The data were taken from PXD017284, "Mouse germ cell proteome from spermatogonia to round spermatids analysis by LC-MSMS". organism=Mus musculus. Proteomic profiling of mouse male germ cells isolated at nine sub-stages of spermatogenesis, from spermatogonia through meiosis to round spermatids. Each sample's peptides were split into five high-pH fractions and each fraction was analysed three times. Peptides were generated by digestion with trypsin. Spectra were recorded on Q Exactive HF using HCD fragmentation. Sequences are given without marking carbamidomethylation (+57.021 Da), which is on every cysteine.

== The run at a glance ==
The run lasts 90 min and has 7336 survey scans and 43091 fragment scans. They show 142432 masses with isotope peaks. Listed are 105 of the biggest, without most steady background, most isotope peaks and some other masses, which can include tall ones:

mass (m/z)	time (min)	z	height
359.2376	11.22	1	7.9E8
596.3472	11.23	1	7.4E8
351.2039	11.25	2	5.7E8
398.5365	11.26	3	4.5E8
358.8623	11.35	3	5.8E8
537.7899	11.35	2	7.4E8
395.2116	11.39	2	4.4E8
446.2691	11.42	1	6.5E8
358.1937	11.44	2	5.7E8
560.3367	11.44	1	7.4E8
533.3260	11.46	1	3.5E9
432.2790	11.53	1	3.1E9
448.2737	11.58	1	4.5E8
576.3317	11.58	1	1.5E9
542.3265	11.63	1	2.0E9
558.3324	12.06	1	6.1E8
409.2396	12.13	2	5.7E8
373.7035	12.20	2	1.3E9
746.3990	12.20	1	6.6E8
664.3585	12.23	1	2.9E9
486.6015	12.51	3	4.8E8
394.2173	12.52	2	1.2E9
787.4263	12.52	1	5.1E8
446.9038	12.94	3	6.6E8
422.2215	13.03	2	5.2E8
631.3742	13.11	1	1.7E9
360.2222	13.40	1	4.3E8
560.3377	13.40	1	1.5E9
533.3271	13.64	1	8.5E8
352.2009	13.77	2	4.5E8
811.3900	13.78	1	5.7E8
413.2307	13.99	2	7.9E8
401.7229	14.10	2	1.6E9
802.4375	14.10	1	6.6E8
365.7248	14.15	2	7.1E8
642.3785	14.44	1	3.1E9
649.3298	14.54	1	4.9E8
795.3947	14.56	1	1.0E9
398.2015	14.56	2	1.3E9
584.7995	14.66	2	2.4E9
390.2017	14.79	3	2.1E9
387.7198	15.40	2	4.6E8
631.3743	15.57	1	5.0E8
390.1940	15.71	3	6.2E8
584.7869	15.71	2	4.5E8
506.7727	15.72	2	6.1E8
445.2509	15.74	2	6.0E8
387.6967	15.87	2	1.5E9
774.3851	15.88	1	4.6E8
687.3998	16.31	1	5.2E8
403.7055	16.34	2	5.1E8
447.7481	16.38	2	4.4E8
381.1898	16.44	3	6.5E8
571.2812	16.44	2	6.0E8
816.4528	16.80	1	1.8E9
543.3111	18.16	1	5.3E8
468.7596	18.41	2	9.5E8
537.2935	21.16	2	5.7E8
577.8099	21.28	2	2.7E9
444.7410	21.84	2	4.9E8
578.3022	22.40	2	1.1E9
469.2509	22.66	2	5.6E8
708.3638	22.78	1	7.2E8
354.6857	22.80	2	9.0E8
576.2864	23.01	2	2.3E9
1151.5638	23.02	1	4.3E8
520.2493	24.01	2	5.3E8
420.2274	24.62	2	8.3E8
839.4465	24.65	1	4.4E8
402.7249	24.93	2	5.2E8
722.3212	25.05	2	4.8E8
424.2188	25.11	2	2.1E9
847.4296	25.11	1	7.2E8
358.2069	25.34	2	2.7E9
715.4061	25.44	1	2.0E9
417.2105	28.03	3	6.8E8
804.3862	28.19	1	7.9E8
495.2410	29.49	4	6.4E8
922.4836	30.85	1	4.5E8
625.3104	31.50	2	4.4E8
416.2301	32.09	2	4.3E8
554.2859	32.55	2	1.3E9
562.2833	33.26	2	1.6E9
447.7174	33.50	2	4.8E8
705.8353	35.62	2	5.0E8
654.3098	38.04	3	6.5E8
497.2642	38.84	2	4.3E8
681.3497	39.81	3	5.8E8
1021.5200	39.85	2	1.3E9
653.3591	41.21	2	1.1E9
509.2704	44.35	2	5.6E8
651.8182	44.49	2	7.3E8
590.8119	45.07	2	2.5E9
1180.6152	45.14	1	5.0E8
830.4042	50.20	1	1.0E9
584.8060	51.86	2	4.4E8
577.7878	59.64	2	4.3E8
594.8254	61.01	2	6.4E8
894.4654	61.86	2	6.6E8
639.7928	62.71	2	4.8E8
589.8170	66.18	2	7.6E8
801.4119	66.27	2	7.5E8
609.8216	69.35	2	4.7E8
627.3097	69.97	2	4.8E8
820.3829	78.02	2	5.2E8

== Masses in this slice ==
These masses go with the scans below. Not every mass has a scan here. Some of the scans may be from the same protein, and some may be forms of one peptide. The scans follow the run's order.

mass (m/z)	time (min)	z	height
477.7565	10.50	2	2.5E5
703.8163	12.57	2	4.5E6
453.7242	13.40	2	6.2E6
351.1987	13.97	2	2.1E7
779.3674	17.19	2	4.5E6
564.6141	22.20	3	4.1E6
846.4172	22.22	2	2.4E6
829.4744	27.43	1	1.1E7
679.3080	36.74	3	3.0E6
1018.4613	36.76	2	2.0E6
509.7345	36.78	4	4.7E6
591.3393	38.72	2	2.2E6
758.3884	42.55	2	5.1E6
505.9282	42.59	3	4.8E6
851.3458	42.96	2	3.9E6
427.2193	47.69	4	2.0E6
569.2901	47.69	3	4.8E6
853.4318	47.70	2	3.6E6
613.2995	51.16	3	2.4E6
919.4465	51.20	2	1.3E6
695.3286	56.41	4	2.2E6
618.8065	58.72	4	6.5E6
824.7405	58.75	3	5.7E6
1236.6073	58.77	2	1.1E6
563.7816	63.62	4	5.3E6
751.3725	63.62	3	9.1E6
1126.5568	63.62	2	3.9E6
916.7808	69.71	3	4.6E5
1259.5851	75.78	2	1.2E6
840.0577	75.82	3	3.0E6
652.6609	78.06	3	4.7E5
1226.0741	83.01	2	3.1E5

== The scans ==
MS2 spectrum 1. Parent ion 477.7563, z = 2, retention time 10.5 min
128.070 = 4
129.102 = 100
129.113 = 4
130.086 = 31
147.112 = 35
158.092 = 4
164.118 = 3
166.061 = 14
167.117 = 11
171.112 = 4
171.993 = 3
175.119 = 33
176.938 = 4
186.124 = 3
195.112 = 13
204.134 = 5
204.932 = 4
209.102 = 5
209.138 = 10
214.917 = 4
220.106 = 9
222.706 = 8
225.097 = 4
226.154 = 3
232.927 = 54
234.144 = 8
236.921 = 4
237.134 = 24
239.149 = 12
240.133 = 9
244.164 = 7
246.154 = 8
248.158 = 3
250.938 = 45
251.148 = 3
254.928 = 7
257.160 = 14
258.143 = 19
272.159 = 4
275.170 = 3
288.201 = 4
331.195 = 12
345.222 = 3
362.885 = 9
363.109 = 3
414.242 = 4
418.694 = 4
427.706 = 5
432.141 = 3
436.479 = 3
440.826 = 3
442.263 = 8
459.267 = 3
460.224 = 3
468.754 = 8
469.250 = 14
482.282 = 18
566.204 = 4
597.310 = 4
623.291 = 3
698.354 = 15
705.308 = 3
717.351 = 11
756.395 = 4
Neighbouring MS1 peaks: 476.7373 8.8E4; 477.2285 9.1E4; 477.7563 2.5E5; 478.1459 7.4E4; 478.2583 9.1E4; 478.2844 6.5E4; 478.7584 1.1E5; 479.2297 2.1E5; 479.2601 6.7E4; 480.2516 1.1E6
Sequence: QKTDHVAR
ID confidence: 99%
Protein: Origin recognition complex subunit 3 (Orc3, Q9JK30)
Matched peaks:
| m/z | ion |
|---|---|
| 175.119 | y1 |
| 482.282 | y4 |
| 698.354 | y6 |
| 469.250 | parent-NH3²⁺ |
| 257.160 | b2 |
| 239.149 | b2-H2O |
| 240.133 | b2-NH3 |
| 246.154 | y2 |
| 468.754 | parent-H2O²⁺ |
| 158.092 | y1-NH3 |
| 129.113 | imm(R) |
| 597.310 | y5 |
| 345.222 | y3 |

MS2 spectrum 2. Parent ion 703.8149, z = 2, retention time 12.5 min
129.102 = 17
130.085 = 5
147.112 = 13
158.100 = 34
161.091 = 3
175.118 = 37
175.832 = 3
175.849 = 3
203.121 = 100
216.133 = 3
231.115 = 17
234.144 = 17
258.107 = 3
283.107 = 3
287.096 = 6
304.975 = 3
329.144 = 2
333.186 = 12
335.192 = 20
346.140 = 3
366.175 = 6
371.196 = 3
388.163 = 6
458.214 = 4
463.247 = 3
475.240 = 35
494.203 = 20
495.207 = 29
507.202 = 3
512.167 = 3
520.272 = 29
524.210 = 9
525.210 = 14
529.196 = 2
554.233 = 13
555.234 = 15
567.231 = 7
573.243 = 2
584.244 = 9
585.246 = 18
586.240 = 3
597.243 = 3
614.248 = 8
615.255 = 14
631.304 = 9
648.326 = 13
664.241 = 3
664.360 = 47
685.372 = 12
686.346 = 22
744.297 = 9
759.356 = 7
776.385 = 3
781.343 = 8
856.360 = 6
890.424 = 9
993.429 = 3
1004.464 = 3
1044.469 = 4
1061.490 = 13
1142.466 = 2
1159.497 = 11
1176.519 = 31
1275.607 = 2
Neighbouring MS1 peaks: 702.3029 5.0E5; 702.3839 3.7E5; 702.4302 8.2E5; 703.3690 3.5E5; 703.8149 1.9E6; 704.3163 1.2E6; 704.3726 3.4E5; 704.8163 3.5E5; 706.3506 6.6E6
Sequence: MVN(deam)GNNQQGQTSK
ID confidence: 99%
Protein: HORMA domain-containing protein 1 (Hormad1, Q9D5T7)
Matched peaks:
| m/z | ion |
|---|---|
| 203.121 | a2 |
| 1176.519 | y11 |
| 520.272 | y5 |
| 335.192 | y3 |
| 129.102 | y1-H2O |
| 231.115 | b2 |
| 234.144 | y2 |
| 1061.490 | y10 |
| 648.326 | y6 |
| 147.112 | y1 |
| 1159.497 | y11-NH3 |
| 890.424 | y8 |
| 631.304 | y6-NH3 |
| 759.356 | y7-NH3 |
| 287.096 | internal-N(deam)GN |
| 130.085 | y1-NH3 |
| 1044.469 | y10-NH3 |
| 776.385 | y7 |
| 463.247 | y4 |
| 1004.464 | y9 |
| 346.140 | b3 |
| 216.133 | y2-H2O |

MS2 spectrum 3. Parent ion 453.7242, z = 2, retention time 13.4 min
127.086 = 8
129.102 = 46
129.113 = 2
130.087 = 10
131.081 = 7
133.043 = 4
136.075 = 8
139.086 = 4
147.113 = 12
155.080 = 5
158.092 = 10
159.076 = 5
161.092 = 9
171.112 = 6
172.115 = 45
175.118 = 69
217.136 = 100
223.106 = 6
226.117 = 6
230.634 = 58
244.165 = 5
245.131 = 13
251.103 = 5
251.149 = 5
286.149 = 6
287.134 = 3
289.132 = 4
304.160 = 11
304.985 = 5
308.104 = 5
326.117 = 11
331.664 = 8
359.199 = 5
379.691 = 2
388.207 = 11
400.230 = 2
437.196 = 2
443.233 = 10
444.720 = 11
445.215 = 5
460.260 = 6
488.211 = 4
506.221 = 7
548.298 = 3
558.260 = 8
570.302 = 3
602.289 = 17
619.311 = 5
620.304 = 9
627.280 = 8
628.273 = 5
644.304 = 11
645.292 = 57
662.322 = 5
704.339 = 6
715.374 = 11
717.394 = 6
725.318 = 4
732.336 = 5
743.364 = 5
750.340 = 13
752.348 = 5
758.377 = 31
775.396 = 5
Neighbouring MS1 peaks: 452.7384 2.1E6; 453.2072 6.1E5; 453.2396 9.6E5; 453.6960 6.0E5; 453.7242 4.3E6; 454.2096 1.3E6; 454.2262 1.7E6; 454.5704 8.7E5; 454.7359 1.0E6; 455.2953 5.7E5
Sequence: MLSDRER
ID confidence: 95%
Protein: Lamin-B1 (Lmnb1, P14733)
Matched peaks:
| m/z | ion |
|---|---|
| 217.136 | a2 |
| 175.118 | y1 |
| 645.292 | y5-NH3 |
| 758.377 | y6-NH3 |
| 245.131 | b2 |
| 304.160 | y2 |
| 644.304 | y5-H2O |
| 388.207 | y6²⁺ |
| 444.720 | parent-H2O²⁺ |
| 443.233 | y3-NH3 |
| 158.092 | y1-NH3 |
| 558.260 | y4-NH3 |
| 331.664 | y5²⁺ |
| 704.339 | a6 |
| 460.260 | y3 |
| 286.149 | y2-H2O |
| 445.215 | parent-NH3²⁺ |
| 662.322 | y5 |
| 732.336 | b6 |
| 775.396 | y6 |
| 488.211 | internal-SDRE |
| 287.134 | y2-NH3 |
| 379.691 | y6-NH3²⁺ |
| 129.113 | imm(R) |

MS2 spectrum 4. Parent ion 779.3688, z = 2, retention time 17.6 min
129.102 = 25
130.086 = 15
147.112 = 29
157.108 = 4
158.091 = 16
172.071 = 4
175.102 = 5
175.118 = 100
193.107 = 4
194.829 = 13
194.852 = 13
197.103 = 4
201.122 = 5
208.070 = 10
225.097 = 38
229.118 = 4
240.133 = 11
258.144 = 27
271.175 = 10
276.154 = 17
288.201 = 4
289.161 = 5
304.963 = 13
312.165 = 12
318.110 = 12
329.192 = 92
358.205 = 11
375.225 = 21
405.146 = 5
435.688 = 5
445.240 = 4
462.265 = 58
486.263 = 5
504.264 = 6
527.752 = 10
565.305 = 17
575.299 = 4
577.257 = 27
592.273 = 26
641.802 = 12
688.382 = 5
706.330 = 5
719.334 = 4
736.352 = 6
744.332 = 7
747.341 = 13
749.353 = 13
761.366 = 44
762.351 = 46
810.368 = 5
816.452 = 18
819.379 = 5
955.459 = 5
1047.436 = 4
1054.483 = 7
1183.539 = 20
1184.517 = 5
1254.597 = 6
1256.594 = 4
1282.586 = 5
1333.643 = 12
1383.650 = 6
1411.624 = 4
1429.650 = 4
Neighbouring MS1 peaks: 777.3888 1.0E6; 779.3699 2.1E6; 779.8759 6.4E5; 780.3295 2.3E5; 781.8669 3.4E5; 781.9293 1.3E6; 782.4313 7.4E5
Sequence: RM(ox)EELHNQEVQ(deam)K
ID confidence: 40%
Protein: Non-POU domain-containing octamer-binding protein (Nono, Q99K48), if the peptide is right
Matched peaks:
| m/z | ion |
|---|---|
| 147.112 | y1 |
| 258.144 | y2-H2O |
| 592.273 | b9²⁺ |
| 129.102 | y1-H2O |
| 375.225 | y3 |
| 1183.539 | b9 |
| 276.154 | y2 |
| 130.086 | y1-NH3 |
| 641.802 | b10²⁺ |
| 1054.483 | b8 |
| 1254.597 | y10 |
| 504.264 | y4 |
| 1282.586 | b10 |
| 486.263 | y4-H2O |
| 706.330 | b11²⁺ |
| 1411.624 | b11 |

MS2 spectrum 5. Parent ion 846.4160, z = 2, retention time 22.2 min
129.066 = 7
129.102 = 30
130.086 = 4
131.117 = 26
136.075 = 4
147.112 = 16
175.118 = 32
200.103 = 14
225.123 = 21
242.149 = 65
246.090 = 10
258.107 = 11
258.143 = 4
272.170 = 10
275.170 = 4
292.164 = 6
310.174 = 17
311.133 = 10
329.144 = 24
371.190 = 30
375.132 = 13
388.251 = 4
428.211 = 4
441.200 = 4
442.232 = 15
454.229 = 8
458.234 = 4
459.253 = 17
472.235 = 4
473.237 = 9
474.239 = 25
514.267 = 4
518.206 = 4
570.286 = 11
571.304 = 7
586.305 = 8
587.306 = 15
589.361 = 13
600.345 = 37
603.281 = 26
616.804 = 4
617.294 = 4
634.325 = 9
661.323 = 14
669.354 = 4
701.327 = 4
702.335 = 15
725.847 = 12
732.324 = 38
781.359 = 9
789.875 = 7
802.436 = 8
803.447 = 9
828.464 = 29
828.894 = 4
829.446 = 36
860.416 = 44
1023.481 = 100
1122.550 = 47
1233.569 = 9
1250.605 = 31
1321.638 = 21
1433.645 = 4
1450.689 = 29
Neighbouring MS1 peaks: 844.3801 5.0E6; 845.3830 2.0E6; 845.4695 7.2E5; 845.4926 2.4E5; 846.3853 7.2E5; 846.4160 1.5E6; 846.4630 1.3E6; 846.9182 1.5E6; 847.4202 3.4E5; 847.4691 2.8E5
Sequence: LQEAQVYKEEGNQR
ID confidence: 99%
Protein: Tetratricopeptide repeat protein 9C (Ttc9c, Q810A3)
Matched peaks:
| m/z | ion |
|---|---|
| 1023.481 | y8 |
| 242.149 | b2 |
| 1122.550 | y9 |
| 860.416 | y7 |
| 732.324 | y6 |
| 175.118 | y1 |
| 1250.605 | y10 |
| 371.190 | b3 |
| 1450.689 | y12 |
| 603.281 | y5 |
| 474.239 | y4 |
| 329.144 | internal-QEA |
| 1321.638 | y11 |
| 225.123 | b2-NH3 |
| 442.232 | b4 |
| 200.103 | internal-AQ |
| 661.323 | y11²⁺ |
| 725.847 | y12²⁺ |
| 258.107 | internal-QE |
| 570.286 | b5 |
| 311.133 | internal-QEA-H2O |
| 781.359 | y13-NH3²⁺ |
| 1233.569 | y10-NH3 |
| 789.875 | y13²⁺ |
| 292.164 | internal-YK |
| 136.075 | imm(Y) |
| 669.354 | b6 |
| 616.804 | y10-H2O²⁺ |
| 617.294 | y10-NH3²⁺ |
| 428.211 | internal-EAQV |
| 258.143 | internal-KE |

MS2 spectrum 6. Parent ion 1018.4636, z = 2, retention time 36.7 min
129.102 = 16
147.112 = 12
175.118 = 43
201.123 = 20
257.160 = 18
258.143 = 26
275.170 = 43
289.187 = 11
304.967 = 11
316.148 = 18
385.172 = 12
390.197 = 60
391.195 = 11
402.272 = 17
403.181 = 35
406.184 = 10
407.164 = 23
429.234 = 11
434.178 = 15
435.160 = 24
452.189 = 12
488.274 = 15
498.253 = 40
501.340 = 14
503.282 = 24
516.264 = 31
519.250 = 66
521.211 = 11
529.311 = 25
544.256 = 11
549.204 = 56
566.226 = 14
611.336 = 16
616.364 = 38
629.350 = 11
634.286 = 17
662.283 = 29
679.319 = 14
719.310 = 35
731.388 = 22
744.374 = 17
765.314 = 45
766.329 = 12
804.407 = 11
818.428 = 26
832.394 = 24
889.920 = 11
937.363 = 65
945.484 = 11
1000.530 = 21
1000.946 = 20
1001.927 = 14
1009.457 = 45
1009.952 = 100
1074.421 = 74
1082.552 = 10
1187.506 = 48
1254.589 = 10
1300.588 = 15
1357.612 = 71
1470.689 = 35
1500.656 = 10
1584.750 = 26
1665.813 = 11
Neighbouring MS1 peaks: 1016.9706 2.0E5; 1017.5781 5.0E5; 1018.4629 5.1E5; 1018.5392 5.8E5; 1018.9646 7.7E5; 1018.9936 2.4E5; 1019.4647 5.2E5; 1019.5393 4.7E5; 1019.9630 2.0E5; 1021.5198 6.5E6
Sequence: QEGHNLGLLHGDMDQSER
ID confidence: 99%
Protein: ATP-dependent RNA helicase DDX42 (Ddx42, Q810A7)
Matched peaks:
| m/z | ion |
|---|---|
| 1009.952 | parent-NH3²⁺ |
| 1074.421 | y9 |
| 1357.612 | y12 |
| 519.250 | y4 |
| 937.363 | y8 |
| 549.204 | b5-NH3 |
| 1187.506 | y10 |
| 1009.457 | parent-H2O²⁺ |
| 765.314 | y6 |
| 175.118 | y1 |
| 719.310 | b7-NH3 |
| 1470.689 | y13 |
| 662.283 | b6-NH3 |
| 1584.750 | y14 |
| 832.394 | b8-NH3 |
| 435.160 | b4-NH3 |
| 634.286 | y5 |
| 1300.588 | y11 |
| 434.178 | b4-H2O |
| 566.226 | b5 |
| 679.319 | b6 |
| 452.189 | b4 |
| 889.920 | y16²⁺ |
| 391.195 | y3 |
| 945.484 | b9-NH3 |
| 1082.552 | b10-NH3 |
| 1500.656 | b14-NH3 |
| 1254.589 | b12-NH3 |

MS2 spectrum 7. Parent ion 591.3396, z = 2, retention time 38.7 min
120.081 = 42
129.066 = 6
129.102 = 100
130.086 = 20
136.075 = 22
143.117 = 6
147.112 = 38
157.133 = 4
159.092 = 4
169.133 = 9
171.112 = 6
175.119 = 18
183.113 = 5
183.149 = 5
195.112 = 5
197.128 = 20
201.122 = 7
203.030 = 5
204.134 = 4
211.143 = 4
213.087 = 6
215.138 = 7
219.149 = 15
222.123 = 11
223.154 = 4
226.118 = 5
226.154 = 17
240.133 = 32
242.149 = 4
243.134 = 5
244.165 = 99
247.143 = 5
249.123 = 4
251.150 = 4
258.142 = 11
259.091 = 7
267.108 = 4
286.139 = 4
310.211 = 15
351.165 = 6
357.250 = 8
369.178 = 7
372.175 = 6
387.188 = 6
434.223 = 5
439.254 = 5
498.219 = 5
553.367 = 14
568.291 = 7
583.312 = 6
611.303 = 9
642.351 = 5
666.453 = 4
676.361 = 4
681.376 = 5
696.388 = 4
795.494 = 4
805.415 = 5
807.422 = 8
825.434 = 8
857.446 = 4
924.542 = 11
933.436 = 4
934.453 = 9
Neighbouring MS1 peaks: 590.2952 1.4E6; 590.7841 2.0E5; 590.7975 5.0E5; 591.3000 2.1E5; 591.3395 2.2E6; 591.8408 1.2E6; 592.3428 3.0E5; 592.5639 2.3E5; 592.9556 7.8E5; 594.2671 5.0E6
Sequence: EKEELPVIPK
ID confidence: 99%
Protein: Coiled-coil domain-containing protein 86 (Ccdc86, Q9JJ89)
Matched peaks:
| m/z | ion |
|---|---|
| 129.102 | y1-H2O |
| 244.165 | y2 |
| 147.112 | y1 |
| 240.133 | b2-H2O |
| 130.086 | y1-NH3 |
| 226.154 | y2-H2O |
| 310.211 | internal-LPV |
| 553.367 | y5 |
| 924.542 | y8 |
| 258.142 | b2 |
| 611.303 | b5-H2O |
| 357.250 | y3 |
| 807.422 | b7-H2O |
| 825.434 | b7 |
| 369.178 | b3-H2O |
| 372.175 | internal-EEL |
| 387.188 | b3 |
| 439.254 | internal-ELPV |
| 498.219 | b4-H2O |
| 666.453 | y6 |
| 795.494 | y7 |

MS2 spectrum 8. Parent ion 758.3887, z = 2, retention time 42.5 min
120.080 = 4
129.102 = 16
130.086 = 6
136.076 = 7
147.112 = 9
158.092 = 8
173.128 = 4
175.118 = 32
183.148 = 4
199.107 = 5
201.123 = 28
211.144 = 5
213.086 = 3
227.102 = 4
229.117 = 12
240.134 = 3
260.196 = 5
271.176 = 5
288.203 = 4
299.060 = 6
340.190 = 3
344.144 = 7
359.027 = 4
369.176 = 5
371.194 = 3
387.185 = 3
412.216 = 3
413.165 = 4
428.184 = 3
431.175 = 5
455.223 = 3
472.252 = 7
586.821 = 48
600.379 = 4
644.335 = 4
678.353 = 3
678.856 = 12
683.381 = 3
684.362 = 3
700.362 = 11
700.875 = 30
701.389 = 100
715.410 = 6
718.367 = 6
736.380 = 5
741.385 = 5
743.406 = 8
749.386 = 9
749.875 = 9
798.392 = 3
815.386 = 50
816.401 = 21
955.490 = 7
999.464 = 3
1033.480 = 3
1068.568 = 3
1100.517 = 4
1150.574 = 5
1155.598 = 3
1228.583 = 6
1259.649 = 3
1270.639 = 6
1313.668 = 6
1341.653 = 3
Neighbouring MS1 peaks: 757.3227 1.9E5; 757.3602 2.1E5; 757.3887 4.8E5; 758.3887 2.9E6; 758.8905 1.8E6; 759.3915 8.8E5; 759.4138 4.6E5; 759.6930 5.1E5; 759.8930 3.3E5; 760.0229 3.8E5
Sequence: DIDSLRDPSTQLR
ID confidence: 99%
Protein: Cation-independent mannose-6-phosphate receptor (Igf2r, Q07113)
Matched peaks:
| m/z | ion |
|---|---|
| 701.389 | y6 |
| 815.386 | b7 |
| 586.821 | y10²⁺ |
| 175.118 | y1 |
| 700.875 | y12²⁺ |
| 201.123 | a2 |
| 229.117 | b2 |
| 700.362 | b6 |
| 749.875 | parent-NH3²⁺ |
| 749.386 | parent-H2O²⁺ |
| 158.092 | y1-NH3 |
| 344.144 | b3 |
| 955.490 | y8-NH3 |
| 472.252 | internal-DSLR |
| 1228.583 | b11 |
| 1313.668 | a12 |
| 1270.639 | y11-NH3 |
| 271.176 | y2-NH3 |
| 431.175 | b4 |
| 644.335 | y11²⁺ |
| 413.165 | b4-H2O |
| 1100.517 | b10 |
| 288.203 | y2 |
| 1341.653 | b12 |
| 684.362 | y6-NH3 |
| 683.381 | y6-H2O |
| 1068.568 | y9-NH3 |
| 1155.598 | y10-NH3 |
| 213.086 | internal-DP |
| 999.464 | b9 |

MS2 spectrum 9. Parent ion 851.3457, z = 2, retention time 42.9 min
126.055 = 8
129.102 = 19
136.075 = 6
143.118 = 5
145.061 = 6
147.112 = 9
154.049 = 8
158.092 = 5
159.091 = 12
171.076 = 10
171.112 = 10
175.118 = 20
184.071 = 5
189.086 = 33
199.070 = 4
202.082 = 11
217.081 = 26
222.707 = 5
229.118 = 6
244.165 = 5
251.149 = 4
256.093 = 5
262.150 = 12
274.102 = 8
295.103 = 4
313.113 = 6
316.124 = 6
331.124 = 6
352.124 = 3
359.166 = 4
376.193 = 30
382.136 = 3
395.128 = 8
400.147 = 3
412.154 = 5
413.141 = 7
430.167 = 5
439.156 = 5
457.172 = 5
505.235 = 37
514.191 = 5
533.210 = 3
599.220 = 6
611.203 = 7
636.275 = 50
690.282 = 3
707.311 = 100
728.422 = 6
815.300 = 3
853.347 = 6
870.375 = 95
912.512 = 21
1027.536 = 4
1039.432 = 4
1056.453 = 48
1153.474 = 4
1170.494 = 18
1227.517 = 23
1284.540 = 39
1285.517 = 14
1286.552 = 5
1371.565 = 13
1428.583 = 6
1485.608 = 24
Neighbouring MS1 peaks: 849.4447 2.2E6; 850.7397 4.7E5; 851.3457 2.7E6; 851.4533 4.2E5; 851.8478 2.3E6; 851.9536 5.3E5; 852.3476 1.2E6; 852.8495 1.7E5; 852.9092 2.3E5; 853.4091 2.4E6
Sequence: SEGGSGGNWYAMENSR
ID confidence: 99%
Protein: Cation-independent mannose-6-phosphate receptor (Igf2r, Q07113)
Matched peaks:
| m/z | ion |
|---|---|
| 707.311 | y6 |
| 870.375 | y7 |
| 636.275 | y5 |
| 1056.453 | y8 |
| 1284.540 | y11 |
| 505.235 | y4 |
| 189.086 | a2 |
| 376.193 | y3 |
| 217.081 | b2 |
| 1485.608 | y14 |
| 1227.517 | y10 |
| 175.118 | y1 |
| 1170.494 | y9 |
| 1371.565 | y12 |
| 159.091 | imm(W) |
| 262.150 | y2 |
| 202.082 | internal-NS |
| 274.102 | b3 |
| 313.113 | b4-H2O |
| 136.075 | imm(Y) |
| 145.061 | internal-GS |
| 331.124 | b4 |
| 1428.583 | y13 |
| 316.124 | internal-SGGN |
| 853.347 | y7-NH3 |
| 514.191 | b7-H2O |
| 184.071 | internal-NS-H2O |
| 256.093 | b3-H2O |
| 158.092 | y1-NH3 |
| 359.166 | y3-NH3 |
| 1039.432 | y8-NH3 |
| 199.070 | b2-H2O |
| 1153.474 | y9-NH3 |
| 400.147 | b5-H2O |
| 815.300 | b9-NH3 |
| 690.282 | y6-NH3 |

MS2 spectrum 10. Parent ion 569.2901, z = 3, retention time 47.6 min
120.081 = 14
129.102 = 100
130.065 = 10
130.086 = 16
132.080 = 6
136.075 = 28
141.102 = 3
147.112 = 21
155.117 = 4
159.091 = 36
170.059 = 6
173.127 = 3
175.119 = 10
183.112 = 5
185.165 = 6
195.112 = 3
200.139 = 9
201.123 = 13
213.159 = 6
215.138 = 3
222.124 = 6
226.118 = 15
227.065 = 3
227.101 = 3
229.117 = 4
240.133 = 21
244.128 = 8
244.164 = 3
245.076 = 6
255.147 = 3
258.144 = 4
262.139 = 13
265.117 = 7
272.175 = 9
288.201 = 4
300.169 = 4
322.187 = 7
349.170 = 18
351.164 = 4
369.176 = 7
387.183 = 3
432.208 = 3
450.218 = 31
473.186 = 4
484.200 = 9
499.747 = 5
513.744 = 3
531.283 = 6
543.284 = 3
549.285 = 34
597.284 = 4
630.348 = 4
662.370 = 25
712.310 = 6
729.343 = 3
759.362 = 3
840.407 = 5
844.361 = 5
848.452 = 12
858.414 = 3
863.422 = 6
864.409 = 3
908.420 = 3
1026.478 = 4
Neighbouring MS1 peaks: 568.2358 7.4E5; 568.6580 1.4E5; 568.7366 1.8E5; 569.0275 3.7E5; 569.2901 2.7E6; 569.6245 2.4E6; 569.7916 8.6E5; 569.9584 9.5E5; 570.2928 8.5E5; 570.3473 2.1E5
Sequence: EKEDLDKWIVTSDK
ID confidence: 99%
Protein: Complex I intermediate-associated protein 30, mitochondrial (Ndufaf1, Q9CWX2)
Matched peaks:
| m/z | ion |
|---|---|
| 129.102 | y1-H2O |
| 159.091 | imm(W) |
| 549.285 | y5 |
| 450.218 | y4 |
| 662.370 | y6 |
| 240.133 | b2-H2O |
| 147.112 | y1 |
| 349.170 | y3 |
| 130.086 | y1-NH3 |
| 201.123 | internal-VT |
| 262.139 | y2 |
| 848.452 | y7 |
| 272.175 | internal-WI-CO |
| 484.200 | b4-H2O |
| 244.128 | y2-H2O |
| 369.176 | b3-H2O |
| 213.159 | internal-IV |
| 185.165 | internal-IV-CO |
| 712.310 | b6-H2O |
| 245.076 | internal-ED |
| 183.112 | internal-VT-H2O |
| 840.407 | b7-H2O |
| 258.144 | b2 |
| 1026.478 | b8-H2O |
| 229.117 | internal-DL |
| 597.284 | b5-H2O |
| 300.169 | internal-WI |
| 473.186 | internal-EDLD |
| 513.744 | b8-H2O²⁺ |
| 858.414 | b7 |
| 173.127 | internal-VT-CO |
| 387.183 | b3 |
| 432.208 | y4-H2O |
| 227.065 | internal-ED-H2O |

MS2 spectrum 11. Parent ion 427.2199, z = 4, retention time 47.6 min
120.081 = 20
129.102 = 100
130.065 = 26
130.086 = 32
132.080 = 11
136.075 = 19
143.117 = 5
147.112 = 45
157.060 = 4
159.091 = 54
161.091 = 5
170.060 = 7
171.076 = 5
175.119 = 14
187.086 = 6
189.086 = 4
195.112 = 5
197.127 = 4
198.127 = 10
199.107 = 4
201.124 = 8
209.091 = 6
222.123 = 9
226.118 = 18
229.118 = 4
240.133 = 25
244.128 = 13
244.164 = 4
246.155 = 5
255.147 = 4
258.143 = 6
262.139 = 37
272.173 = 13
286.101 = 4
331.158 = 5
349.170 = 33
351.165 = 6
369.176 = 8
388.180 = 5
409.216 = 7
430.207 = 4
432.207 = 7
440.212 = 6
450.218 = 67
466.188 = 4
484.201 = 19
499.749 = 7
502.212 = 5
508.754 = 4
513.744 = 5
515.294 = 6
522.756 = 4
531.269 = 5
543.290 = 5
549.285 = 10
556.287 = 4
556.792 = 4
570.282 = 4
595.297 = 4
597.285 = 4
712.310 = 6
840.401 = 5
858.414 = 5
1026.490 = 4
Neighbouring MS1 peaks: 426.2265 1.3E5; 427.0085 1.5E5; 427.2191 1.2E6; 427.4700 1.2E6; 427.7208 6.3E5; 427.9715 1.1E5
Same neutral mass as scan 10, at another charge and at about the same time. Recurring here: scan 10's b2, b7, y1, y2, y3, y4 and y5.
Sequence: EKEDLDKWIVTSDK
ID confidence: 99%
Protein: Complex I intermediate-associated protein 30, mitochondrial (Ndufaf1, Q9CWX2)
Matched peaks:
| m/z | ion |
|---|---|
| 129.102 | y1-H2O |
| 450.218 | y4 |
| 159.091 | imm(W) |
| 147.112 | y1 |
| 262.139 | y2 |
| 349.170 | y3 |
| 130.086 | y1-NH3 |
| 240.133 | b2-H2O |
| 484.201 | b4-H2O |
| 244.128 | y2-H2O |
| 549.285 | y5 |
| 369.176 | b3-H2O |
| 201.124 | internal-VT |
| 432.207 | y4-H2O |
| 258.143 | b2 |
| 712.310 | b6-H2O |
| 543.290 | internal-LDKW |
| 502.212 | b4 |
| 840.401 | b7-H2O |
| 161.091 | internal-TS-CO |
| 858.414 | b7 |
| 171.076 | internal-TS-H2O |
| 331.158 | y3-H2O |
| 513.744 | b8-H2O²⁺ |
| 570.282 | b9-H2O²⁺ |
| 1026.490 | b8-H2O |
| 229.118 | internal-DL |
| 522.756 | b8²⁺ |
| 189.086 | internal-TS |
| 597.285 | b5-H2O |
| 430.207 | internal-DKW |

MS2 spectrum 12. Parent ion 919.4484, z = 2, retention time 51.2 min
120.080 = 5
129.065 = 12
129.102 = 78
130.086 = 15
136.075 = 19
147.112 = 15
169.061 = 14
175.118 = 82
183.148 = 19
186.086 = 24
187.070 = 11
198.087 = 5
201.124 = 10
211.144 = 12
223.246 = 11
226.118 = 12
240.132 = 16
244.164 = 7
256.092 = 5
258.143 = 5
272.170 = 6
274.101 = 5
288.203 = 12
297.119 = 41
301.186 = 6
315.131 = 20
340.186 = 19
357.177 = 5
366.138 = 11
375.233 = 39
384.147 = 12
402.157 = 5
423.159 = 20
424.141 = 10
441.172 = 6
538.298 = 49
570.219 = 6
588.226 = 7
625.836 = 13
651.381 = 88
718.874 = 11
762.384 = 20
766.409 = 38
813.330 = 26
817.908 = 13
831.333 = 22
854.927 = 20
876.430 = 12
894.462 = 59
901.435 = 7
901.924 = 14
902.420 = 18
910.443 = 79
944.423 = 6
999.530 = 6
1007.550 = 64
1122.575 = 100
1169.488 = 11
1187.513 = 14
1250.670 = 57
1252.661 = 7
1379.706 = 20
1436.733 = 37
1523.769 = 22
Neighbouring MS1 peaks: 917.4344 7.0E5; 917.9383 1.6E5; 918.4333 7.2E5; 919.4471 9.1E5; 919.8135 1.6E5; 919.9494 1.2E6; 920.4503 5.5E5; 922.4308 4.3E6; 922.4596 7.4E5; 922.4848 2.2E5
Sequence: EGQSGEKDIQDIYSIR
ID confidence: 99%
Protein: Focadhesin (Focad, A2AKG8)
Matched peaks:
| m/z | ion |
|---|---|
| 1122.575 | y9 |
| 651.381 | y5 |
| 175.118 | y1 |
| 910.443 | parent-H2O²⁺ |
| 1007.550 | y8 |
| 894.462 | y7 |
| 1250.670 | y10 |
| 538.298 | y4 |
| 297.119 | b3-H2O |
| 375.233 | y3 |
| 766.409 | y6 |
| 1436.733 | y12 |
| 813.330 | b8-H2O |
| 186.086 | internal-GQ |
| 1523.769 | y13 |
| 831.333 | b8 |
| 315.131 | b3 |
| 854.927 | y15²⁺ |
| 1379.706 | y11 |
| 762.384 | y13²⁺ |
| 136.075 | imm(Y) |
| 240.132 | internal-EK-H2O |
| 1187.513 | b11 |
| 169.061 | b2-H2O |
| 625.836 | y10²⁺ |
| 817.908 | y14-NH3²⁺ |
| 384.147 | b4-H2O |
| 288.203 | y2 |
| 1169.488 | b11-H2O |
| 718.874 | y12²⁺ |
| 187.070 | b2 |
| 201.124 | internal-SI |
| 588.226 | b6 |
| 441.172 | b5-H2O |
| 944.423 | b9 |
| 570.219 | b6-H2O |
| 357.177 | internal-DIQ |
| 258.143 | internal-EK |
| 256.092 | internal-SGE-H2O |
| 274.101 | internal-SGE |
| 402.157 | b4 |

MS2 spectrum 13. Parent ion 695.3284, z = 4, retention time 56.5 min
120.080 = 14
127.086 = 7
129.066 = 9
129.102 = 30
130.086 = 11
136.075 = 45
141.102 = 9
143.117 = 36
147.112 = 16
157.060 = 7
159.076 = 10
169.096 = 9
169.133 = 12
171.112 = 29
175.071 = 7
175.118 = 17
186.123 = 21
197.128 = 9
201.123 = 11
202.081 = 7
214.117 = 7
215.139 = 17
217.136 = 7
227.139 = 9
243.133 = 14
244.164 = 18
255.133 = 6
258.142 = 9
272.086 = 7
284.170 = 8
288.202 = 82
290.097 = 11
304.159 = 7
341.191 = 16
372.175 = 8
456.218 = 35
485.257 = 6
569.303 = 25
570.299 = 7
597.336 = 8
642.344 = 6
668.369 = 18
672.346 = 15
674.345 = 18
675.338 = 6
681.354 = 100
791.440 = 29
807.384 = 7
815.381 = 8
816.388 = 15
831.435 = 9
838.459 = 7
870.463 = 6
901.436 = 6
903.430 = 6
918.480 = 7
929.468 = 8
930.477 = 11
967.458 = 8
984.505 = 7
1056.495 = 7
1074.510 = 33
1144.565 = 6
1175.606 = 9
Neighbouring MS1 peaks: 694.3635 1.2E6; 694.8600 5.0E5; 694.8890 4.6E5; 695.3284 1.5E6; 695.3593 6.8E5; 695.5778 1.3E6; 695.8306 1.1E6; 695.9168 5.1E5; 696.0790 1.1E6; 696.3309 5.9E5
Sequence: VASSDASNIEASIKEEDNSYVIN(deam)GHK
ID confidence: 90%
Protein: Acyl-Coenzyme A dehydrogenase family, member 12 (Acad12, D3Z7X0)
Matched peaks:
| m/z | ion |
|---|---|
| 136.075 | imm(Y) |
| 143.117 | a2 |
| 456.218 | y4 |
| 129.102 | y1-H2O |
| 171.112 | b2 |
| 569.303 | y5 |
| 668.369 | y6 |
| 147.112 | y1 |
| 341.191 | y3 |
| 816.388 | b16²⁺ |
| 130.086 | y1-NH3 |
| 290.097 | internal-SSD |
| 831.435 | y7 |
| 258.142 | b3 |
| 815.381 | y14-NH3²⁺ |
| 284.170 | y2 |
| 967.458 | y17²⁺ |
| 807.384 | b16-H2O²⁺ |
| 272.086 | internal-SSD-H2O |
| 901.436 | y8-NH3 |

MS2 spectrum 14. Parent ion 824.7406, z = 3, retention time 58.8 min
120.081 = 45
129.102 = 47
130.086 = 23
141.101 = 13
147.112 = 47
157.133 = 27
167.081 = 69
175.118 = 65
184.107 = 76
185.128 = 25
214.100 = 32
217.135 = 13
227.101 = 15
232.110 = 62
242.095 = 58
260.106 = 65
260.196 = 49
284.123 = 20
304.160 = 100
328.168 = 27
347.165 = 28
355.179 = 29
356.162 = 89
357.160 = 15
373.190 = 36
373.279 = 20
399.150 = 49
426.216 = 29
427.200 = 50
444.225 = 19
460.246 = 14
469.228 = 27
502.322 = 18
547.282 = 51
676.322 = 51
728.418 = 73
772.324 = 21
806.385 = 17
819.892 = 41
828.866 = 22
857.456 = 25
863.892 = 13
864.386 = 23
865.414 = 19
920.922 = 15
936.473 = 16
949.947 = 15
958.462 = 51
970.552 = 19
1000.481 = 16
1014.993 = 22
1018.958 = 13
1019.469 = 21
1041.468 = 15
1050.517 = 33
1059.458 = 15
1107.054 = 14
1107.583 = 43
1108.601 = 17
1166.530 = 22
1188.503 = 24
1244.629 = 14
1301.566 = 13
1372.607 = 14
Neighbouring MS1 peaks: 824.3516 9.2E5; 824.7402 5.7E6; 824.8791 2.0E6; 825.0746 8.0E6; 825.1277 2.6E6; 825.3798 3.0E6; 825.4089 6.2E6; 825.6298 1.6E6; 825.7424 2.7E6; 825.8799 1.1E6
Sequence: QMIAIADENQNHHLEPEEILK
ID confidence: 99%
Protein: 45 kDa calcium-binding protein (Sdf4, Q61112)
Matched peaks:
| m/z | ion |
|---|---|
| 356.162 | b3-NH3 |
| 728.418 | y6 |
| 260.106 | b2 |
| 232.110 | a2 |
| 242.095 | b2-H2O |
| 958.462 | y16²⁺ |
| 427.200 | b4-NH3 |
| 260.196 | y2 |
| 147.112 | y1 |
| 129.102 | y1-H2O |
| 1107.583 | y9 |
| 373.190 | b3 |
| 1050.517 | y18²⁺ |
| 426.216 | b4-H2O |
| 355.179 | b3-H2O |
| 469.228 | internal-LEPE |
| 157.133 | internal-IA-CO |
| 185.128 | internal-IA |
| 857.456 | y7 |
| 130.086 | y1-NH3 |
| 864.386 | b15-NH3²⁺ |
| 1014.993 | y17²⁺ |
| 373.279 | y3 |
| 865.414 | y14²⁺ |
| 970.552 | y8 |
| 444.225 | b4 |
| 502.322 | y4 |
| 949.947 | y16-NH3²⁺ |
| 227.101 | internal-EP |
| 1041.468 | b18-H2O²⁺ |
| 1107.054 | y19²⁺ |
| 863.892 | b15-H2O²⁺ |

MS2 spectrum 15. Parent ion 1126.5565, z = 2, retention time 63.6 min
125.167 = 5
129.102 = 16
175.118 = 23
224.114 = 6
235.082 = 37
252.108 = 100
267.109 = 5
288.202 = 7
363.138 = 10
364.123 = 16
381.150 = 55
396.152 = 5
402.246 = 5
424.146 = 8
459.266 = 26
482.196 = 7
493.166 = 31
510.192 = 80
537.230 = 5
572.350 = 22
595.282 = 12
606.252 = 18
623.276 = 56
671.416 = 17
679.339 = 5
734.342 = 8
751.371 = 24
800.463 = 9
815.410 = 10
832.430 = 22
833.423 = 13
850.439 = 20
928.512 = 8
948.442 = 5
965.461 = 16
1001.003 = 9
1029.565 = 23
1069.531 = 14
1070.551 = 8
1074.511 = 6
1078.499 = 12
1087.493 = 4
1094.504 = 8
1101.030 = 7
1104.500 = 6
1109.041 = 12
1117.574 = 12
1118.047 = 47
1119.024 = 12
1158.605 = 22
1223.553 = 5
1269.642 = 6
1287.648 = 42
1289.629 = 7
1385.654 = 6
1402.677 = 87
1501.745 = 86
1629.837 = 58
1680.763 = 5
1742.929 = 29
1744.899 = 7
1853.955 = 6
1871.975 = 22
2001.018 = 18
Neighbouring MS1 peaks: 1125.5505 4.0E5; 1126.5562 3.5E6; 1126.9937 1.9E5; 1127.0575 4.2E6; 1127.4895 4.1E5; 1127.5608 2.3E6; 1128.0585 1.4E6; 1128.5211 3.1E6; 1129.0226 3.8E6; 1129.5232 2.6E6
Sequence: NHEELKVDEETQEVLGNLR
ID confidence: 99%
Protein: 45 kDa calcium-binding protein (Sdf4, Q61112)
Matched peaks:
| m/z | ion |
|---|---|
| 252.108 | b2 |
| 1402.677 | y12 |
| 1501.745 | y13 |
| 510.192 | b4 |
| 1629.837 | y14 |
| 623.276 | b5 |
| 381.150 | b3 |
| 1118.047 | parent-NH3²⁺ |
| 1287.648 | y11 |
| 235.082 | b2-NH3 |
| 493.166 | b4-NH3 |
| 1742.929 | y15 |
| 459.266 | y4 |
| 751.371 | b6 |
| 175.118 | y1 |
| 1029.565 | y9 |
| 832.430 | b7-H2O |
| 1871.975 | y16 |
| 1158.605 | y10 |
| 572.350 | y5 |
| 850.439 | b7 |
| 2001.018 | y17 |
| 606.252 | b5-NH3 |
| 671.416 | y6 |
| 965.461 | b8 |
| 364.123 | b3-NH3 |
| 1069.531 | y18²⁺ |
| 595.282 | a5 |
| 363.138 | b3-H2O |
| 1001.003 | y17²⁺ |
| 800.463 | y7 |
| 928.512 | y8 |
| 734.342 | b6-NH3 |
| 1094.504 | b9 |
| 482.196 | a4 |
| 288.202 | y2 |
| 1269.642 | y11-H2O |
| 224.114 | a2 |
| 1385.654 | y12-NH3 |
| 1853.955 | y16-H2O |
| 1223.553 | b10 |
| 1680.763 | b14 |
| 396.152 | internal-HEE |
| 267.109 | internal-HE |
| 402.246 | y3 |
| 948.442 | b8-NH3 |

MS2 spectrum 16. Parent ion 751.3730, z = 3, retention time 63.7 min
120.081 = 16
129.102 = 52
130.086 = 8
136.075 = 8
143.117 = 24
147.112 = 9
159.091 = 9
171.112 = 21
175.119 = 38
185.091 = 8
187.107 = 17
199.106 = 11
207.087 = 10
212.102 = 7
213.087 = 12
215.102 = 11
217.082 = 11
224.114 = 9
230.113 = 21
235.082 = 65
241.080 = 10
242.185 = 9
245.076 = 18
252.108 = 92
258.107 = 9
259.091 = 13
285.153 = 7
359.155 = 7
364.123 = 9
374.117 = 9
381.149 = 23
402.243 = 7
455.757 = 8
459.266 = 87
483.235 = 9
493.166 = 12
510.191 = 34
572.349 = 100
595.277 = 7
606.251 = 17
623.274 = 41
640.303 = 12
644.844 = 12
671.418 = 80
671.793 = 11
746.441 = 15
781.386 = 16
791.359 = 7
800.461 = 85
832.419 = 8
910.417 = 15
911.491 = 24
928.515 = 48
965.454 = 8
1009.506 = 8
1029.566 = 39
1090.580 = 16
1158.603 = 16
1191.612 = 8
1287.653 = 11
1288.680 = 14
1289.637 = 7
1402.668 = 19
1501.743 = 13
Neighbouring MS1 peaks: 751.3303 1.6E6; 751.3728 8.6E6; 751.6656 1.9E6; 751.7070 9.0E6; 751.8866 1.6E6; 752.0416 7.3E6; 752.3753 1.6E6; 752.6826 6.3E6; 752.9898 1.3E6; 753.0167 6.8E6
The same neutral mass as scan 15, at another charge and at about the same time. Shared peaks include scan 15's y6, y7, y8, y9, y10, y11, y12 and y13.
Sequence: NHEELKVDEETQEVLGNLR
ID confidence: 99%
Protein: 45 kDa calcium-binding protein (Sdf4, Q61112)
Matched peaks:
| m/z | ion |
|---|---|
| 572.349 | y5 |
| 252.108 | b2 |
| 459.266 | y4 |
| 800.461 | y7 |
| 671.418 | y6 |
| 235.082 | b2-NH3 |
| 928.515 | y8 |
| 623.274 | b5 |
| 1029.566 | y9 |
| 175.119 | y1 |
| 510.191 | b4 |
| 911.491 | y8-NH3 |
| 143.117 | internal-LG-CO |
| 381.149 | b3 |
| 171.112 | internal-LG |
| 230.113 | internal-TQ |
| 1402.668 | y12 |
| 245.076 | internal-DE |
| 606.251 | b5-NH3 |
| 187.107 | internal-VD-CO |
| 1158.603 | y10 |
| 1501.743 | y13 |
| 259.091 | internal-EE |
| 493.166 | b4-NH3 |
| 217.082 | internal-DE-CO |
| 1287.653 | y11 |
| 215.102 | internal-VD |
| 241.080 | internal-EE-H2O |
| 258.107 | internal-QE |
| 224.114 | a2 |
| 242.185 | internal-LK |
| 364.123 | b3-NH3 |
| 483.235 | b8²⁺ |
| 374.117 | internal-DEE |
| 455.757 | y8-H2O²⁺ |
| 965.454 | b8 |
| 832.419 | b7-H2O |
| 359.155 | internal-ETQ |
| 402.243 | y3 |
| 791.359 | b13²⁺ |
| 595.277 | a5 |
| 212.102 | internal-TQ-H2O |
| 285.153 | internal-LGN |

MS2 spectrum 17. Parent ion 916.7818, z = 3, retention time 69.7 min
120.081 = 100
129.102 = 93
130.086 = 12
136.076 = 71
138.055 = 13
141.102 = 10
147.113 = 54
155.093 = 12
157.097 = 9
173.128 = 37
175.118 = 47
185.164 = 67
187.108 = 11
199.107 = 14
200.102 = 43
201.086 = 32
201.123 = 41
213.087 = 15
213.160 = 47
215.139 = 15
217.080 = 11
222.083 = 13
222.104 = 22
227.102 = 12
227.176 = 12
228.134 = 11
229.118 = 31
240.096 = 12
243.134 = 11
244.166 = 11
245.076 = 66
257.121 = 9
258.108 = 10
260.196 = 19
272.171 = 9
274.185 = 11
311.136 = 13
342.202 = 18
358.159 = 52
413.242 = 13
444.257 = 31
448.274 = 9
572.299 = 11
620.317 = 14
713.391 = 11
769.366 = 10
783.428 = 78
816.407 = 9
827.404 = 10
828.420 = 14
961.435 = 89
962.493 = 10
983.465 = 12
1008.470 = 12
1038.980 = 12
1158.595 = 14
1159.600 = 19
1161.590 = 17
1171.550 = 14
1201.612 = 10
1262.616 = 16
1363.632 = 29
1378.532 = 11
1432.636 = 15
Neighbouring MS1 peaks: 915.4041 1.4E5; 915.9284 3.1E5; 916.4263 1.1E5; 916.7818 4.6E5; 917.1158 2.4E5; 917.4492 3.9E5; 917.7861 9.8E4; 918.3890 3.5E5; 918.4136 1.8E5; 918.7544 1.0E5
Sequence: LVEAIEQAELDSECYSKPELPATR
ID confidence: 90%
Protein: Phosphatidylinositol 3-kinase regulatory subunit beta (Pik3r2, O08908)
Matched peaks:
| m/z | ion |
|---|---|
| 783.428 | b7 |
| 136.076 | imm(Y) |
| 185.164 | a2 |
| 358.159 | internal-ELD |
| 213.160 | b2 |
| 175.118 | y1 |
| 444.257 | y4 |
| 342.202 | b3 |
| 413.242 | b4 |
| 983.465 | b17²⁺ |
| 1038.980 | y18-NH3²⁺ |
| 769.366 | y13²⁺ |

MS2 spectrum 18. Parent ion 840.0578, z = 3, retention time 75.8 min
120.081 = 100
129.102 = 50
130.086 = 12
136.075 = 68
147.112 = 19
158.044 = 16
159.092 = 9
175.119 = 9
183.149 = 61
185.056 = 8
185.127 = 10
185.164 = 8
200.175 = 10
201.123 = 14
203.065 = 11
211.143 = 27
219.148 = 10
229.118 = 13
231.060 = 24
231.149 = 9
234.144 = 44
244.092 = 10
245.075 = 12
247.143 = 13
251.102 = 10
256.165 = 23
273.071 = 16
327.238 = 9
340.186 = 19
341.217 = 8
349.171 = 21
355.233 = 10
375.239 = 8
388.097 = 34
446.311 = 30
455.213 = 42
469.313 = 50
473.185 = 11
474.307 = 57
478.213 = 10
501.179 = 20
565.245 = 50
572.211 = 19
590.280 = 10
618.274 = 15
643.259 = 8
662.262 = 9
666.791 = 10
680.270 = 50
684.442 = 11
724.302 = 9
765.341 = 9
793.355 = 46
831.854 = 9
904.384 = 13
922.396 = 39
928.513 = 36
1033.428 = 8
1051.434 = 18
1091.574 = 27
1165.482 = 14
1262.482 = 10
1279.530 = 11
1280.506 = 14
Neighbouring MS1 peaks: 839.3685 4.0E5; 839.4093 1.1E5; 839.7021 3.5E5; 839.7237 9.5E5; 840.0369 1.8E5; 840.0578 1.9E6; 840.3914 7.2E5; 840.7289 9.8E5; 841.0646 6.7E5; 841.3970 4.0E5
Sequence: KVFVPIEDYFNNEELDSEDSK with an M+1 precursor
ID confidence: 98%
Protein: Origin recognition complex subunit 3 (Orc3, Q9JK30)
Matched peaks:
| m/z | ion |
|---|---|
| 120.081 | imm(F) |
| 136.075 | imm(Y) |
| 474.307 | b4 |
| 129.102 | y1-H2O |
| 680.270 | y6 |
| 565.245 | y5 |
| 793.355 | y7 |
| 234.144 | y2 |
| 455.213 | internal-PIED |
| 922.396 | y8 |
| 928.513 | b8 |
| 446.311 | a4 |
| 1091.574 | b9 |
| 211.143 | b2-NH3 |
| 349.171 | y3 |
| 340.186 | internal-PIE |
| 147.112 | y1 |
| 1051.434 | y9 |
| 618.274 | internal-PIEDY |
| 201.123 | internal-LD-CO |
| 1165.482 | y10 |
| 229.118 | internal-LD |
| 247.143 | internal-VF |
| 904.384 | y8-H2O |
| 130.086 | y1-NH3 |
| 245.075 | internal-ED |
| 1279.530 | y11 |
| 203.065 | internal-DS |
| 684.442 | b6 |
| 219.148 | internal-VF-CO |
| 478.213 | y4 |
| 244.092 | internal-NE |
| 200.175 | a2 |
| 662.262 | y6-H2O |
| 765.341 | internal-PIEDYF |
| 375.239 | b3 |
| 185.056 | internal-DS-H2O |
| 1033.428 | y9-H2O |

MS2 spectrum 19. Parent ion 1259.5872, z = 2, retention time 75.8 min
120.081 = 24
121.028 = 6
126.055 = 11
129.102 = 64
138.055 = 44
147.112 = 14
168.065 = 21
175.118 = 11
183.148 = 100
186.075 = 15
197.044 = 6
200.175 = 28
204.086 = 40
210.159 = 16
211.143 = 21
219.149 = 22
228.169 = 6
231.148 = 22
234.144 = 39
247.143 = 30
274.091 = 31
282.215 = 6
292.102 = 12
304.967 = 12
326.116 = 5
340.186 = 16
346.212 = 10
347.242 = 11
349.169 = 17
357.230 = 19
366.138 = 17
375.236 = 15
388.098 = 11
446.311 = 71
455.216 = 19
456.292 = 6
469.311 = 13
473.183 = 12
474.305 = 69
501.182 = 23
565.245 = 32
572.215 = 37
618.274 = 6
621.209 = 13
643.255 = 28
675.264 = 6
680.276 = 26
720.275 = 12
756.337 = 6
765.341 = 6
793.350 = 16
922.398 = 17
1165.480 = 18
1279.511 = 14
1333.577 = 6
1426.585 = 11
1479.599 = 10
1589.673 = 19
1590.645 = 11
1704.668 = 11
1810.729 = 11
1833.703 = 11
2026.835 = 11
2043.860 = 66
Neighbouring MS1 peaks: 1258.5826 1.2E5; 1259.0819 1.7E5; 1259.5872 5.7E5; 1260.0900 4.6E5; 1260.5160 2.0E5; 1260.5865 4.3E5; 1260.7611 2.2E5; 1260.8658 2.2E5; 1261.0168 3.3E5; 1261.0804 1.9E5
Sequence: KVFVPIEDYFNNEELDSEDSK with an M+1 precursor
ID confidence: 99%
Protein: Origin recognition complex subunit 3 (Orc3, Q9JK30)
Matched peaks:
| m/z | ion |
|---|---|
| 446.311 | a4 |
| 474.305 | b4 |
| 2043.860 | y17 |
| 129.102 | y1-H2O |
| 234.144 | y2 |
| 565.245 | y5 |
| 247.143 | internal-VF |
| 200.175 | a2 |
| 680.276 | y6 |
| 120.081 | imm(F) |
| 219.149 | internal-VF-CO |
| 211.143 | b2-NH3 |
| 357.230 | b3-H2O |
| 1589.673 | y13 |
| 1165.480 | y10 |
| 922.398 | y8 |
| 349.169 | y3 |
| 340.186 | internal-PIE |
| 210.159 | b2-H2O |
| 793.350 | y7 |
| 375.236 | b3 |
| 147.112 | y1 |
| 1279.511 | y11 |
| 2026.835 | y17-NH3 |
| 1833.703 | y15 |
| 347.242 | a3 |
| 1426.585 | y12 |
| 1704.668 | y14 |
| 346.212 | internal-VFV |
| 228.169 | b2 |
| 618.274 | internal-PIEDY |
| 765.341 | internal-PIEDYF |
| 456.292 | b4-H2O |

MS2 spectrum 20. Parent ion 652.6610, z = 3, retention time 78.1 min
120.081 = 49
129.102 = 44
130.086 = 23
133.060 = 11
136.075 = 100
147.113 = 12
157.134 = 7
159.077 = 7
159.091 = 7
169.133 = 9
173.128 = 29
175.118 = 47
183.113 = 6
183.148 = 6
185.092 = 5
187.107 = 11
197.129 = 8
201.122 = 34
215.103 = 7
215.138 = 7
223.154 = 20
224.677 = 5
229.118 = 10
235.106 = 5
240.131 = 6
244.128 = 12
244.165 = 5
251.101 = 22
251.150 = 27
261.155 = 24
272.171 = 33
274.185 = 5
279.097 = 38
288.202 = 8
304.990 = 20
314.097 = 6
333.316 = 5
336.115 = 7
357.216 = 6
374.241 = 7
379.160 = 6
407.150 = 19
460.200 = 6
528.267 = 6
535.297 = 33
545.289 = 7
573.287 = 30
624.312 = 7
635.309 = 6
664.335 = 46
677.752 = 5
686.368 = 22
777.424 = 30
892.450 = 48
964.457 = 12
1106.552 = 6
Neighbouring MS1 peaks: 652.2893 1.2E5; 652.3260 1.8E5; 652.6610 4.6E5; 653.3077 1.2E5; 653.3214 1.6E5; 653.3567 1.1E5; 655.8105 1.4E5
Sequence: KDSEILYDVDIENFVR with an M+1 precursor
ID confidence: 99%
Protein: Leucine-rich repeats and immunoglobulin-like domains protein 2 (Lrig2, Q52KR2)
Matched peaks:
| m/z | ion |
|---|---|
| 136.075 | imm(Y) |
| 120.081 | imm(F) |
| 892.450 | y7 |
| 175.118 | y1 |
| 664.335 | y5 |
| 279.097 | internal-YD |
| 201.122 | internal-DI-CO |
| 535.297 | y4 |
| 573.287 | b5 |
| 777.424 | y6 |
| 251.101 | internal-YD-CO |
| 686.368 | b6 |
| 244.128 | b2 |
| 964.457 | b8 |
| 187.107 | internal-DV-CO |
| 229.118 | internal-DI |
| 545.289 | a5 |
| 215.103 | internal-DV |
| 460.200 | b4 |
| 1106.552 | y9 |
| 635.309 | y10²⁺ |
| 274.185 | y2 |

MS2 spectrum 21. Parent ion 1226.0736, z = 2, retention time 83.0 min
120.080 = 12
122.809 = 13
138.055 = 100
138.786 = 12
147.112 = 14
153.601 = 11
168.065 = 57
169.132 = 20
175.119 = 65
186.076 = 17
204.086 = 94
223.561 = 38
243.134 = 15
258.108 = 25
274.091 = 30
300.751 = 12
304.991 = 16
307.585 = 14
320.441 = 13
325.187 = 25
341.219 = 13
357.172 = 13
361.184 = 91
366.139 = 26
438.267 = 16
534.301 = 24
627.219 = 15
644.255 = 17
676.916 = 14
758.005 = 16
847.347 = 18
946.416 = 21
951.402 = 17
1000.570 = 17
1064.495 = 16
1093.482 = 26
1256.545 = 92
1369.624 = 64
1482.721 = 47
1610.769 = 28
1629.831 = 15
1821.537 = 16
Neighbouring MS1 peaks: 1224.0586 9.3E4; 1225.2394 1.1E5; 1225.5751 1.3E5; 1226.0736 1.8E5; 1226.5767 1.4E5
Sequence: LEGDDNPVQLIYFVENQDGER with an M+1 precursor
ID confidence: 99%
Protein: UPF0606 protein KIAA1549 (Kiaa1549, Q68FD9)
Matched peaks:
| m/z | ion |
|---|---|
| 1256.545 | y10 |
| 361.184 | y3 |
| 175.119 | y1 |
| 1369.624 | y11 |
| 1482.721 | y12 |
| 1610.769 | y13 |
| 1093.482 | y9 |
| 325.187 | internal-PVQ |
| 946.416 | y8 |
| 847.347 | y7 |
| 644.255 | b6 |
| 951.402 | b9-NH3 |
| 1064.495 | b10-NH3 |
| 438.267 | internal-PVQL |
| 627.219 | b6-NH3 |
| 243.134 | b2 |
| 341.219 | internal-VQL |
| 120.080 | imm(F) |

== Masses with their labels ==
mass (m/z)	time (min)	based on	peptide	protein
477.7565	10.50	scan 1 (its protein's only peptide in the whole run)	QKTDHVAR	Orc3 (rests on one peptide)
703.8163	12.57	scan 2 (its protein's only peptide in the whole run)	MVN(deam)GNNQQGQTSK	Hormad1 (rests on one peptide)
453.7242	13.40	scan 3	MLSDRER	Lmnb1
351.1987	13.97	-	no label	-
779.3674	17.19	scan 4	RM(ox)EELHNQEVQ(deam)K (only a guess)	Nono, if the peptide is right
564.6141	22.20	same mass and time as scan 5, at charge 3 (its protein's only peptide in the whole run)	LQEAQVYKEEGNQR	Ttc9c (rests on one peptide)
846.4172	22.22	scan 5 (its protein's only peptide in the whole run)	LQEAQVYKEEGNQR	Ttc9c (rests on one peptide)
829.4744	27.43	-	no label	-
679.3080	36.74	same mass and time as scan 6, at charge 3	QEGHNLGLLHGDMDQSER	Ddx42
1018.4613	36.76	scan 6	QEGHNLGLLHGDMDQSER	Ddx42
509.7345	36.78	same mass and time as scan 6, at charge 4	QEGHNLGLLHGDMDQSER	Ddx42
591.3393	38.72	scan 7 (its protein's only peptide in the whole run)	EKEELPVIPK	Ccdc86 (rests on one peptide)
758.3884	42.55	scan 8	DIDSLRDPSTQLR	Igf2r
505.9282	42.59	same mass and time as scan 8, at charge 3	DIDSLRDPSTQLR	Igf2r
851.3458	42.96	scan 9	SEGGSGGNWYAMENSR	Igf2r
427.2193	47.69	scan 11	EKEDLDKWIVTSDK	Ndufaf1
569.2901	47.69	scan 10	EKEDLDKWIVTSDK	Ndufaf1
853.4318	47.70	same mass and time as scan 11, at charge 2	EKEDLDKWIVTSDK	Ndufaf1
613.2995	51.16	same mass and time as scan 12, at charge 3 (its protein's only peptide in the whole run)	EGQSGEKDIQDIYSIR	Focad (rests on one peptide)
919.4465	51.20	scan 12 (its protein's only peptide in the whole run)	EGQSGEKDIQDIYSIR	Focad (rests on one peptide)
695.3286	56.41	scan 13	VASSDASNIEASIKEEDNSYVIN(deam)GHK	Acad12
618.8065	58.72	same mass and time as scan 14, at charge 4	QMIAIADENQNHHLEPEEILK	Sdf4
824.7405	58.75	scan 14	QMIAIADENQNHHLEPEEILK	Sdf4
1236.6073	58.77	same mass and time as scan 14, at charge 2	QMIAIADENQNHHLEPEEILK	Sdf4
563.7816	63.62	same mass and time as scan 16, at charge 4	NHEELKVDEETQEVLGNLR	Sdf4
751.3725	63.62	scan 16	NHEELKVDEETQEVLGNLR	Sdf4
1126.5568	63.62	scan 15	NHEELKVDEETQEVLGNLR	Sdf4
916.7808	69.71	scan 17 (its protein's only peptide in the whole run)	LVEAIEQAELDSECYSKPELPATR	Pik3r2 (rests on one peptide)
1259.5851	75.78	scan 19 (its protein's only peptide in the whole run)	KVFVPIEDYFNNEELDSEDSK with an M+1 precursor	Orc3 (rests on one peptide)
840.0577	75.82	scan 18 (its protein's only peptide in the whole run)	KVFVPIEDYFNNEELDSEDSK with an M+1 precursor	Orc3 (rests on one peptide)
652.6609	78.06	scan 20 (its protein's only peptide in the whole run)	KDSEILYDVDIENFVR with an M+1 precursor	Lrig2 (rests on one peptide)
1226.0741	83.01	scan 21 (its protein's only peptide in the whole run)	LEGDDNPVQLIYFVENQDGER with an M+1 precursor	Kiaa1549 (rests on one peptide)

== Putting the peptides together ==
- Scans 1, 18 and 19: 2 peptides of Origin recognition complex subunit 3 (Orc3, Q9JK30). These scans cover residues 28-48 and 702-709 of its 715 residues.
- Scans 8 and 9: 2 peptides of Cation-independent mannose-6-phosphate receptor (Igf2r, Q07113). These scans cover residues 209-221 and 779-794 of its 2483 residues.
- Scans 14, 15 and 16: 2 peptides of 45 kDa calcium-binding protein (Sdf4, Q61112). These scans cover residues 182-200 and 320-340 of its 361 residues.